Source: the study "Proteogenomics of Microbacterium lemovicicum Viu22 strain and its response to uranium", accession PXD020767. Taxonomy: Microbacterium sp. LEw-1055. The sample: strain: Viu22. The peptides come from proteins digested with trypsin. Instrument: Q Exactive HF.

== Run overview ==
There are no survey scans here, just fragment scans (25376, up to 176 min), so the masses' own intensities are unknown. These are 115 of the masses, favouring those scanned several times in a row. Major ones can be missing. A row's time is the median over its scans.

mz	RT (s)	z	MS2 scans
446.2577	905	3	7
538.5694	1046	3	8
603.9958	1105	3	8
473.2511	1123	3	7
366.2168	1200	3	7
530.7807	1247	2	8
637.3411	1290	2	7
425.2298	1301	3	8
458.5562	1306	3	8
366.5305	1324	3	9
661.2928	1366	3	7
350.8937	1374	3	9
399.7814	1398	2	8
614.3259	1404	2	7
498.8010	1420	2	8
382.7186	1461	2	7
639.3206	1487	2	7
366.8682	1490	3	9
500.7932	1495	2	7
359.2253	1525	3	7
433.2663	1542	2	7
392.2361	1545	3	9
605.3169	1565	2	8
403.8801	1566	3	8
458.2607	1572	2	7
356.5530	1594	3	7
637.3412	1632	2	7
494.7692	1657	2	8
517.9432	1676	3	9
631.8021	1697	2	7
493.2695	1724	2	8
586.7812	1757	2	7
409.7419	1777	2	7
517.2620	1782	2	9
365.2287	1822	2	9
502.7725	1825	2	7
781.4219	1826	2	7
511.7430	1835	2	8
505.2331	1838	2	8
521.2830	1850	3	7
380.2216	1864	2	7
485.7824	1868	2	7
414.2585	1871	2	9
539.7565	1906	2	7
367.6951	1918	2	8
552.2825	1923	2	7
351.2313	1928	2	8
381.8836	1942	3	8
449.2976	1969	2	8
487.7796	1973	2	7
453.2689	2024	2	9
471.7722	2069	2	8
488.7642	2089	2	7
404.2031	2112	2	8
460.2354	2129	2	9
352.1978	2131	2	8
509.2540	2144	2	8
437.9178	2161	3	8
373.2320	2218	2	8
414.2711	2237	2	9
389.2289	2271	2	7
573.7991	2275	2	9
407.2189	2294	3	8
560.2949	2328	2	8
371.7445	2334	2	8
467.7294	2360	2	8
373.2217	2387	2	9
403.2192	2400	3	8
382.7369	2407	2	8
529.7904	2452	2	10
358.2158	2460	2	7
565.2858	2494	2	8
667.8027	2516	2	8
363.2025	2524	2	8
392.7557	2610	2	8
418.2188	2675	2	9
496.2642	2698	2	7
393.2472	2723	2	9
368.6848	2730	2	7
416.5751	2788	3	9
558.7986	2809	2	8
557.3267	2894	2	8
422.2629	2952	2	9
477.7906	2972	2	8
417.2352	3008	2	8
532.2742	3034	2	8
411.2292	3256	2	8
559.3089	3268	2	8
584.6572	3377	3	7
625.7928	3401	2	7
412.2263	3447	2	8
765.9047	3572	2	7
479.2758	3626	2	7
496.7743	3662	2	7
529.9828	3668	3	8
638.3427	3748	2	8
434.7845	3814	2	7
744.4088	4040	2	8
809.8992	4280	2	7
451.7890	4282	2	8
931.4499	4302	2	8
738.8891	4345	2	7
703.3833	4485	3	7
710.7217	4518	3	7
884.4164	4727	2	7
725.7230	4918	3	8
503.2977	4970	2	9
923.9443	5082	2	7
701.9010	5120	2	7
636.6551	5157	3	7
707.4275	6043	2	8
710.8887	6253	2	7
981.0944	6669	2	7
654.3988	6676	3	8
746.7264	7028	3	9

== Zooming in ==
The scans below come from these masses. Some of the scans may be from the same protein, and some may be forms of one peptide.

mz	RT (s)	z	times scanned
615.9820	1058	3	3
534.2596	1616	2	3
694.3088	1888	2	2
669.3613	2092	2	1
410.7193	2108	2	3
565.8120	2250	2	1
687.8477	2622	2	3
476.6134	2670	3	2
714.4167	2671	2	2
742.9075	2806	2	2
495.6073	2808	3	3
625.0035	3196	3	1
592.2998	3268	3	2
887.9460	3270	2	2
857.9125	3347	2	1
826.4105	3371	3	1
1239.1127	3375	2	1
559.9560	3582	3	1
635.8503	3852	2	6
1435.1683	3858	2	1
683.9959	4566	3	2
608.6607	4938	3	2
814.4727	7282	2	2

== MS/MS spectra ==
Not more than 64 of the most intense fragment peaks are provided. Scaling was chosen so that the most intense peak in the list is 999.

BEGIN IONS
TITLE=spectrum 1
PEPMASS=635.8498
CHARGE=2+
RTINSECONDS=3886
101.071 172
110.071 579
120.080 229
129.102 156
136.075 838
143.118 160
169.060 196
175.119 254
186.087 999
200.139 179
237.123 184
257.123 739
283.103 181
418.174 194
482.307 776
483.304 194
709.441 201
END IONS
Assignments: y_1 = 175.119 | y_4 = 482.307 | y_6 = 709.441 | b_2 = 186.087 | b_2-NH3 = 169.060 | b_4-NH3 = 283.103 | a_1 = 101.071 | imm(Y) = 136.075
Proposed peptide: QGGGYVNIPPLR
Assignment confidence: highly likely, 90%

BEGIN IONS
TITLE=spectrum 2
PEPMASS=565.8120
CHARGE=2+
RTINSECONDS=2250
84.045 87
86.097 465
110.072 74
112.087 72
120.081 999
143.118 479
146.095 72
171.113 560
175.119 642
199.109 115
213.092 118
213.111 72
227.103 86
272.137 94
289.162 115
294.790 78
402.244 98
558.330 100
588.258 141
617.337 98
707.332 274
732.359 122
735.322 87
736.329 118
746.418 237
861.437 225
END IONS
Assignments: y_1 = 175.119 | y_6 = 558.330 | y_8 = 746.418 | y_9 = 861.437 | b_2 = 171.113 | a_2 = 143.118 | imm(L/I) = 86.097 | imm(R-NH3) = 112.087
Proposed peptide: VAVDTSGAALAR
Assignment confidence: highly likely, 90%
Likely interfering peptide: AMRDNFPEDNTINR (3+, m/z 564.93): y_2 = 289.162 | y_3 = 402.244 | b_5 = 588.258 | y_5 = 617.337 | y_6 = 732.359 | b_6 = 735.322

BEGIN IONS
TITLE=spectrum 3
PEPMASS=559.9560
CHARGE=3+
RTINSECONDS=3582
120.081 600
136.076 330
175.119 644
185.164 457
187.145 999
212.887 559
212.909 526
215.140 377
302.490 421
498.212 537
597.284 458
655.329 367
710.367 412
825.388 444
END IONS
Assignments: y_1 = 175.119 | y_3 = 498.212 | y_4 = 597.284 | y_5 = 710.367 | y_6 = 825.388 | b_5 = 655.329 | imm(F) = 120.081 | imm(Y) = 136.076
Proposed peptide: FHRDVVVDLVC[Carbamidomethyl]YR
Assignment confidence: almost certain, 99%

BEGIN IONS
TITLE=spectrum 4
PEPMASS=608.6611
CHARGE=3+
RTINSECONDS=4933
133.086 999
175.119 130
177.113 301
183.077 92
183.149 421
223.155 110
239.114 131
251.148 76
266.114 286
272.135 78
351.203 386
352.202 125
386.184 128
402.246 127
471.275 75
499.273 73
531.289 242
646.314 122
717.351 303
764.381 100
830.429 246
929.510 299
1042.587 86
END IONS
Assignments: y_1 = 175.119 | y_3 = 402.246 | y_4 = 531.289 | y_5 = 646.314 | y_6 = 717.351 | y_7 = 830.429 | y_8 = 929.510 | y_9 = 1042.587 | y_2-NH3 = 272.135 | b_3-H2O = 266.114 | b_7-H2O = 764.381 | int HI-CO = 223.155 | int TH = 239.114 | int HI = 251.148 | int FTH = 386.184
Proposed peptide: EGPIFTHIVLADEINR
Assignment confidence: almost certain, 99%

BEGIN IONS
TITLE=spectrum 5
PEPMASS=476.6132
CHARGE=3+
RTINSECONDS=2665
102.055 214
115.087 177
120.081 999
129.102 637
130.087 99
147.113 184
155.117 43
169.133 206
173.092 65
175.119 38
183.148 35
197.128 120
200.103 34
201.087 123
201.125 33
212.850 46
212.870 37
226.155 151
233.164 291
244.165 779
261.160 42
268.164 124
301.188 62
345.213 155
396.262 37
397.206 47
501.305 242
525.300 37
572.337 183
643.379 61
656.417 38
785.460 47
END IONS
Assignments: y_1 = 147.113 | y_2 = 244.165 | y_3 = 345.213 | y_5 = 501.305 | y_6 = 572.337 | y_7 = 643.379 | b_2 = 261.160 | b_6 = 656.417 | b_7 = 785.460 | y_1-H2O = 129.102 | y_1-NH3 = 130.087 | y_2-H2O = 226.155 | a_2 = 233.164 | int PV-CO = 169.133 | int AE-CO = 173.092 | int PV = 197.128 | int AAG = 200.103 | int AE = 201.087 | int VT = 201.125 | int PVA = 268.164 | int KPVA = 396.262 | int PVAE = 397.206 | imm(E) = 102.055 | imm(F) = 120.081
Proposed peptide: FLKPVAEAAGVTPK
Assignment confidence: almost certain, 99%

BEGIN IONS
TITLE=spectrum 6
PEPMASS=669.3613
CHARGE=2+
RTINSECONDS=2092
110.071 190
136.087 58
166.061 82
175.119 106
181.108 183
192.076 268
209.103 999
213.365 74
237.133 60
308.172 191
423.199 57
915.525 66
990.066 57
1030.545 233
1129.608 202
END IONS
Assignments: y_1 = 175.119 | y_8 = 915.525 | y_9 = 1030.545 | b_2 = 209.103 | b_3 = 308.172 | b_4 = 423.199 | a_2 = 181.108 | int HV = 237.133 | imm(H) = 110.071
Proposed peptide: AHVDAIDEALKR
Assignment confidence: highly likely, 90%

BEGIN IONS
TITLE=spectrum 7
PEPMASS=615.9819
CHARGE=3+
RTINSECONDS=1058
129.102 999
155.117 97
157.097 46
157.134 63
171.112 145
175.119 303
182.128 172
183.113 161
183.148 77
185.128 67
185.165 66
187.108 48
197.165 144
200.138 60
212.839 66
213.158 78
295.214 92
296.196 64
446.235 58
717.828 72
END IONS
Assignments: y_1 = 175.119 | y_4 = 446.235 | y_13++ = 717.828 | b_2 = 200.138 | b_2-H2O = 182.128 | b_2-NH3 = 183.113 | b_3-H2O = 295.214 | b_3-NH3 = 296.196
Proposed peptide: KALVSPTSSDEEREAAR
Assignment confidence: highly likely, 90%

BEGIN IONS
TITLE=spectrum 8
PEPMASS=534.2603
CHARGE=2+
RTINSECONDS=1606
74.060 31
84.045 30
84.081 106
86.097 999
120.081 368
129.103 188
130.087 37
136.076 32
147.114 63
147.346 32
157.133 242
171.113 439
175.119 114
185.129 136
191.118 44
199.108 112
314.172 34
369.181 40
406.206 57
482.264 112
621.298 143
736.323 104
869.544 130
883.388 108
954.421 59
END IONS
Assignments: y_1 = 175.119 | y_4 = 406.206 | y_6 = 621.298 | y_7 = 736.323 | y_8 = 883.388 | y_9 = 954.421 | b_2 = 185.129 | a_2 = 157.133 | imm(Q-NH3) = 84.045 | imm(L/I) = 86.097 | imm(F) = 120.081
Proposed peptide: IAFDSQSGSR
Assignment confidence: almost certain, 99%

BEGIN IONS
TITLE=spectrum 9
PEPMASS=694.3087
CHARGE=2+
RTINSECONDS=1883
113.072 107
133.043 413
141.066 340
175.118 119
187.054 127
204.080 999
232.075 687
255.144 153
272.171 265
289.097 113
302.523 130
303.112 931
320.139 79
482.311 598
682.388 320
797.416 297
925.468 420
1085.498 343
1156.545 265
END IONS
Assignments: y_1 = 175.118 | y_2 = 272.171 | y_4 = 482.311 | y_6 = 682.388 | y_7 = 797.416 | y_9 = 925.468 | y_10 = 1085.498 | y_11 = 1156.545 | b_2 = 232.075 | b_3 = 303.112 | y_2-NH3 = 255.144 | a_1 = 133.043 | a_2 = 204.080 | int AC[Carbamidomethyl]G = 289.097
Proposed peptide: C[Carbamidomethyl]AAC[Carbamidomethyl]GADAEPLPR
Assignment confidence: almost certain, 99%

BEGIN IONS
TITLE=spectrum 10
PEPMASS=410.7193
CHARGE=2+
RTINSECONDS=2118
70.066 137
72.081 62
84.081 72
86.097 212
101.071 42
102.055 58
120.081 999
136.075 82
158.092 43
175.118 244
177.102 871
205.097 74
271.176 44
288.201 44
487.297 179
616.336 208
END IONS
Assignments: y_1 = 175.118 | y_2 = 288.201 | y_4 = 487.297 | y_5 = 616.336 | b_2 = 205.097 | y_1-NH3 = 158.092 | y_2-NH3 = 271.176 | a_2 = 177.102 | imm(L/I) = 86.097 | imm(Q) = 101.071 | imm(E) = 102.055 | imm(F) = 120.081
Proposed peptide: GFEAQLR
Assignment confidence: almost certain, 99%
Source protein: N-dimethylarginine dimethylaminohydrolase (DC432_13785, A0A2T7W0Y0, Microbacterium testaceum)

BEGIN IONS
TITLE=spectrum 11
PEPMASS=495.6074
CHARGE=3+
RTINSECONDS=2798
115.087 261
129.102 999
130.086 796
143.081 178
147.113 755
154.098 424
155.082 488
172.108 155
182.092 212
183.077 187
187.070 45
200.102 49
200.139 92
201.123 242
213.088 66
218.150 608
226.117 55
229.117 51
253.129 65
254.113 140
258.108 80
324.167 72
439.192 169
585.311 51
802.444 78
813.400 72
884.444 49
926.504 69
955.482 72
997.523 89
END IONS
Assignments: y_1 = 147.113 | y_2 = 218.150 | y_7 = 802.444 | b_2 = 200.102 | y_1-H2O = 129.102 | y_1-NH3 = 130.086 | y_2-H2O = 200.139 | y_2-NH3 = 201.123 | b_2-H2O = 182.092 | b_2-NH3 = 183.077 | b_3-H2O = 253.129 | b_3-NH3 = 254.113 | b_4-H2O = 324.167 | b_5-H2O = 439.192 | a_2 = 172.108 | int AA-CO = 115.087 | int AA = 143.081 | int AD = 187.070 | int DL = 229.117 | int AAD = 258.108
Proposed peptide: QAAADLIDREAIAK
Assignment confidence: highly likely, 90%

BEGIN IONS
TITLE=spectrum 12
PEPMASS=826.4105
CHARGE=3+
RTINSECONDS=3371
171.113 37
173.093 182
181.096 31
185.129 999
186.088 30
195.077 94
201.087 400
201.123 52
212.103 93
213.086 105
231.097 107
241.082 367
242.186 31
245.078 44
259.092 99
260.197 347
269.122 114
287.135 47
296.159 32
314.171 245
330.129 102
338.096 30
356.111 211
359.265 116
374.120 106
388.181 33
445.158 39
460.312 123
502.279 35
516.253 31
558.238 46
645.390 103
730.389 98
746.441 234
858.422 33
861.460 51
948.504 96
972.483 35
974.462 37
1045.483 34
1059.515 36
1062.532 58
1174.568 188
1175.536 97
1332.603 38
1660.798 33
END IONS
Assignments: y_2 = 260.197 | y_3 = 359.265 | y_4 = 460.312 | y_6 = 645.390 | y_7 = 746.441 | y_8 = 861.460 | y_9 = 948.504 | y_10 = 1062.532 | b_2 = 185.129 | b_3 = 314.171 | b_5 = 558.238 | b_9 = 1059.515 | y_2-H2O = 242.186 | b_3-H2O = 296.159 | int AE-CO = 173.093 | int GQ = 186.088 | int AE = 201.087 | int TV = 201.123 | int DP = 213.086 | int EE-CO = 231.097 | int EE-H2O = 241.082 | int ED = 245.078 | int EE = 259.092 | int TGQ-H2O = 269.122 | int TGQ = 287.135 | int AEE = 330.129 | int EED-H2O = 356.111 | int EED = 374.120 | int TGQT = 388.181 | int AEED = 445.158 | int PTFR = 502.279 | int PTFRVE = 730.389
Proposed peptide: LAEEDPTFRVEQNSDTGQTVIK
Assignment confidence: almost certain, 99%

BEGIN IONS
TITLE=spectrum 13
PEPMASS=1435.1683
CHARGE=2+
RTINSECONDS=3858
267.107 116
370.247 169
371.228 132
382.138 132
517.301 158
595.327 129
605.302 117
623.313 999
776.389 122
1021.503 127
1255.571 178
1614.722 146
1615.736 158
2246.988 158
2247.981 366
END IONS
Assignments: y_4 = 517.301 | y_6 = 776.389 | y_19 = 2246.988 | b_5 = 623.313 | b_9 = 1021.503 | b_14 = 1614.722 | y_3-H2O = 370.247 | y_3-NH3 = 371.228 | b_5-H2O = 605.302 | int EH = 267.107 | b_14 isotope = 1615.736 | y_19 isotope = 2247.981
Proposed peptide: IKDEHPEATTTEFDTYSQC[Carbamidomethyl]VEQLK
Assignment confidence: about even, 60%

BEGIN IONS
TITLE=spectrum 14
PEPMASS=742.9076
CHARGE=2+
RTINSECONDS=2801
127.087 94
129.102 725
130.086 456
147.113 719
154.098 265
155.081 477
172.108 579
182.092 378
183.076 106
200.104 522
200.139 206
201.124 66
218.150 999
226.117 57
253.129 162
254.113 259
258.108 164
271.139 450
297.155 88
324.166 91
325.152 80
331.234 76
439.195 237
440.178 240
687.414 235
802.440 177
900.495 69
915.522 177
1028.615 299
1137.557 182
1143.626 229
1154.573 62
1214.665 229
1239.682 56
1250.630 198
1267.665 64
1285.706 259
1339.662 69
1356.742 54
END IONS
Same neutral mass as scan 11, at another charge and at about the same time. Shared peaks include scan 11's b_2, y_1, y_2 and y_7.
Assignments: y_1 = 147.113 | y_2 = 218.150 | y_3 = 331.234 | y_6 = 687.414 | y_7 = 802.440 | y_8 = 915.522 | y_9 = 1028.615 | y_10 = 1143.626 | y_11 = 1214.665 | y_12 = 1285.706 | y_13 = 1356.742 | b_2 = 200.104 | b_3 = 271.139 | b_11 = 1154.573 | b_12 = 1267.665 | y_1-H2O = 129.102 | y_1-NH3 = 130.086 | y_2-H2O = 200.139 | y_2-NH3 = 201.124 | b_2-H2O = 182.092 | b_2-NH3 = 183.076 | b_3-H2O = 253.129 | b_3-NH3 = 254.113 | b_4-H2O = 324.166 | b_4-NH3 = 325.152 | b_5-H2O = 439.195 | b_5-NH3 = 440.178 | b_11-NH3 = 1137.557 | b_12-NH3 = 1250.630 | a_2 = 172.108 | int AAD = 258.108
Proposed peptide: QAAADLIDREAIAK
Assignment confidence: almost certain, 99%

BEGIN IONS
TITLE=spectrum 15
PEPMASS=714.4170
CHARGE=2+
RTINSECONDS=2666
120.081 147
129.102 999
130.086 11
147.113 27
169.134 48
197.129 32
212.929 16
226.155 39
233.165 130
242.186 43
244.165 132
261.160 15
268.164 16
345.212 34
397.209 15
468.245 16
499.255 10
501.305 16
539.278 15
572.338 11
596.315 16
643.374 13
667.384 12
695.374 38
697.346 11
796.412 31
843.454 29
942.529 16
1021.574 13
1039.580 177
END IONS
Same neutral mass as scan 5, in a different charge state and at about the same time. The peaks in common include that scan's b_2, y_1, y_2, y_3, y_5, y_6 and y_7.
Assignments: y_1 = 147.113 | y_2 = 244.165 | y_3 = 345.212 | y_5 = 501.305 | y_6 = 572.338 | y_7 = 643.374 | y_9 = 843.454 | y_10 = 942.529 | y_11 = 1039.580 | b_2 = 261.160 | y_1-H2O = 129.102 | y_1-NH3 = 130.086 | y_2-H2O = 226.155 | y_11-H2O = 1021.574 | a_2 = 233.165 | int PVA = 268.164 | int PVAE = 397.209 | int PVAEA = 468.245 | int PVAEAA = 539.278 | imm(F) = 120.081
Proposed peptide: FLKPVAEAAGVTPK
Assignment confidence: almost certain, 99%

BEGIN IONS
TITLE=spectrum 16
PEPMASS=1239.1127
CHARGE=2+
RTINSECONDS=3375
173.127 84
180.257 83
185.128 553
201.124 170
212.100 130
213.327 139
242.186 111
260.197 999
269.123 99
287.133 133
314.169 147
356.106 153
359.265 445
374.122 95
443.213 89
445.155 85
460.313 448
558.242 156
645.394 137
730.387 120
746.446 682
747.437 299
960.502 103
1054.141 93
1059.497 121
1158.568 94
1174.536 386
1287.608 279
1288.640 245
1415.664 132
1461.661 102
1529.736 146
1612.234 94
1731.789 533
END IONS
The same neutral mass as scan 12, at another charge and at about the same time. The peaks in common include that scan's b_3, b_5, b_9, y_2, y_3, y_4, y_6 and y_7.
Assignments: y_2 = 260.197 | y_3 = 359.265 | y_4 = 460.313 | y_6 = 645.394 | y_7 = 746.446 | y_17++ = 960.502 | b_2 = 185.128 | b_3 = 314.169 | b_4 = 443.213 | b_5 = 558.242 | b_9 = 1059.497 | b_10 = 1158.568 | b_11 = 1287.608 | b_12 = 1415.664 | b_13 = 1529.736 | b_15 = 1731.789 | y_2-H2O = 242.186 | int TV-CO = 173.127 | int TV = 201.124 | int TGQ-H2O = 269.123 | int TGQ = 287.133 | int EED-H2O = 356.106 | int EED = 374.122 | int AEED = 445.155 | int PTFRVE = 730.387
Proposed peptide: LAEEDPTFRVEQNSDTGQTVIK
Assignment confidence: almost certain, 99%

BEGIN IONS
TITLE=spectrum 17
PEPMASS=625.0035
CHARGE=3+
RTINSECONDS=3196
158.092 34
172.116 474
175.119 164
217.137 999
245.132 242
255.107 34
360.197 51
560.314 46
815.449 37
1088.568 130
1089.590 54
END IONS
Assignments: y_1 = 175.119 | y_4 = 360.197 | y_6 = 560.314 | y_12 = 1088.568 | b_2 = 245.132 | y_1-NH3 = 158.092 | a_2 = 217.137
Proposed peptide: MIVGLDRPTSGSVTVGGAR
Assignment confidence: highly likely, 90%

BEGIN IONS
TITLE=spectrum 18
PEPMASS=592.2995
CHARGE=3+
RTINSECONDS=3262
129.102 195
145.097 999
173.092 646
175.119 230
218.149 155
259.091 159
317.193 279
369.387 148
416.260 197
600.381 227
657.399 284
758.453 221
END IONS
Assignments: y_1 = 175.119 | y_3 = 317.193 | y_4 = 416.260 | y_6 = 600.381 | y_7 = 657.399 | y_8 = 758.453 | b_2 = 173.092 | a_2 = 145.097 | int EE = 259.091
Proposed peptide: TAEEVEAEGTTGALVAAR
Assignment confidence: highly likely, 90%
Source protein: Glucose-6-phosphate isomerase (pgi, A0A147F198, Microbacterium testaceum)

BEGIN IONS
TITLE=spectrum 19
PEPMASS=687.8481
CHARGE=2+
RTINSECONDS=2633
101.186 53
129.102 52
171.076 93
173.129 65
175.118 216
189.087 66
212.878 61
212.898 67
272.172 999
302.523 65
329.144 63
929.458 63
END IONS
Assignments: y_1 = 175.118 | y_2 = 272.172 | y_9 = 929.458 | b_2 = 189.087 | b_2-H2O = 171.076 | b_4-H2O = 329.144
Proposed peptide: STASVAEIAASDPR
Assignment confidence: highly likely, 90%

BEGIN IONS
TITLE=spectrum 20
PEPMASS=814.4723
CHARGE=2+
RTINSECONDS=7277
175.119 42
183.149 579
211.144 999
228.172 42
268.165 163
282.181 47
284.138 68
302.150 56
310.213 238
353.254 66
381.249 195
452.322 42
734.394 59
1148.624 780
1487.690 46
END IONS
Assignments: y_1 = 175.119 | y_5 = 734.394 | y_9 = 1148.624 | b_3 = 268.165 | b_4 = 381.249 | a_4 = 353.254 | int APL = 282.181 | int PGF = 302.150 | int PLV = 310.213
Proposed peptide: VAPLVPGFLPWYLR
Assignment confidence: highly likely, 90%

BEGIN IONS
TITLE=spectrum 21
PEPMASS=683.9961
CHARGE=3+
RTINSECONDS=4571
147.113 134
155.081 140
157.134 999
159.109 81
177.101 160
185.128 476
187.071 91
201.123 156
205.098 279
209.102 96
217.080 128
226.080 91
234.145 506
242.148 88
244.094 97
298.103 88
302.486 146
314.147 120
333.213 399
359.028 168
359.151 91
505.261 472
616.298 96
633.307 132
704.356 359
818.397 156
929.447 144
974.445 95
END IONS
Assignments: y_1 = 147.113 | y_2 = 234.145 | y_3 = 333.213 | y_5 = 505.261 | y_7 = 704.356 | y_8 = 818.397 | b_2 = 185.128 | y_6-NH3 = 616.298 | a_2 = 157.134 | int GF-CO = 177.101 | int DA = 187.071 | int GF = 205.098 | int TD = 217.080 | int IQ = 242.148 | int DAG = 244.094 | int QNA = 314.147
Proposed peptide: ALTDAGFEADIQNAQGDVSK
Assignment confidence: highly likely, 90%

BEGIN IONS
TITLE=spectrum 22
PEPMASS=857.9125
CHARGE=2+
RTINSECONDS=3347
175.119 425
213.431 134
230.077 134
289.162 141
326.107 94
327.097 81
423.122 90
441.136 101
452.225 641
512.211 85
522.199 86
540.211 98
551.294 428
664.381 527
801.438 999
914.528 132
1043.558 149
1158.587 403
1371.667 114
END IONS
Assignments: y_1 = 175.119 | y_2 = 289.162 | y_3 = 452.225 | y_4 = 551.294 | y_5 = 664.381 | y_6 = 801.438 | y_7 = 914.528 | y_8 = 1043.558 | y_9 = 1158.587 | b_3 = 230.077 | b_4-H2O = 326.107 | b_4-NH3 = 327.097 | b_6-NH3 = 441.136 | b_7-NH3 = 540.211
Proposed peptide: GGDNGGVDEIHLVYNR
Assignment confidence: almost certain, 99%

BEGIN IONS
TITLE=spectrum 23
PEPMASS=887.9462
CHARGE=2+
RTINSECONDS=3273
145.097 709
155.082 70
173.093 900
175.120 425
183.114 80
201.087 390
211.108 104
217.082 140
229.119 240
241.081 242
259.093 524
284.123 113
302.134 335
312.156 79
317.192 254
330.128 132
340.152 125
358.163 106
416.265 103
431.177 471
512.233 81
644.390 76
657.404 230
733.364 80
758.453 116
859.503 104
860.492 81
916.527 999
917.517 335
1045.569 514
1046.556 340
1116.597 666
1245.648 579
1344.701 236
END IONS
Same neutral mass as scan 18, in a different charge state and at about the same time. Shared peaks include scan 18's b_2, y_1, y_3, y_4, y_7 and y_8.
Assignments: y_1 = 175.120 | y_3 = 317.192 | y_4 = 416.265 | y_7 = 657.404 | y_8 = 758.453 | y_9 = 859.503 | y_10 = 916.527 | y_11 = 1045.569 | y_12 = 1116.597 | y_13 = 1245.648 | y_14 = 1344.701 | b_2 = 173.093 | b_3 = 302.134 | b_4 = 431.177 | b_2-H2O = 155.082 | b_3-H2O = 284.123 | b_5-H2O = 512.233 | a_2 = 145.097 | int AE = 201.087 | int EV-H2O = 211.108 | int EV = 229.119 | int EE-H2O = 241.081 | int EE = 259.093 | int AEE = 330.128 | int EEV-H2O = 340.152 | int EEV = 358.163
Proposed peptide: TAEEVEAEGTTGALVAAR
Assignment confidence: almost certain, 99%
Source protein: Glucose-6-phosphate isomerase (pgi, A0A147F198, Microbacterium testaceum)

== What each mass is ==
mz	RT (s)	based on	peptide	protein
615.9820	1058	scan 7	KALVSPTSSDEEREAAR	-
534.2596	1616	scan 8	IAFDSQSGSR	-
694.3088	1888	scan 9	C[Carbamidomethyl]AAC[Carbamidomethyl]GADAEPLPR	-
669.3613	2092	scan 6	AHVDAIDEALKR	-
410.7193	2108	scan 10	GFEAQLR	N-dimethylarginine dimethylaminohydrolase (A0A2T7W0Y0)
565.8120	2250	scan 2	VAVDTSGAALAR	-
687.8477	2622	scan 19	STASVAEIAASDPR	-
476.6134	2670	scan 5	FLKPVAEAAGVTPK	-
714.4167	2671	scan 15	FLKPVAEAAGVTPK	-
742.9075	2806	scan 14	QAAADLIDREAIAK	-
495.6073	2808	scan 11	QAAADLIDREAIAK	-
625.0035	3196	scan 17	MIVGLDRPTSGSVTVGGAR	-
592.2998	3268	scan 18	TAEEVEAEGTTGALVAAR	pgi
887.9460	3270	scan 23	TAEEVEAEGTTGALVAAR	pgi
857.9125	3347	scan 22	GGDNGGVDEIHLVYNR	-
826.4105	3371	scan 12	LAEEDPTFRVEQNSDTGQTVIK	-
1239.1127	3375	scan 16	LAEEDPTFRVEQNSDTGQTVIK	-
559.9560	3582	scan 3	FHRDVVVDLVC[Carbamidomethyl]YR	-
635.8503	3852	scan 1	QGGGYVNIPPLR	-
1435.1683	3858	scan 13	IKDEHPEATTTEFDTYSQC[Carbamidomethyl]VEQLK (uncertain)	-
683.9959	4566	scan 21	ALTDAGFEADIQNAQGDVSK	-
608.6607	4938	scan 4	EGPIFTHIVLADEINR	-
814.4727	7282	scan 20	VAPLVPGFLPWYLR	-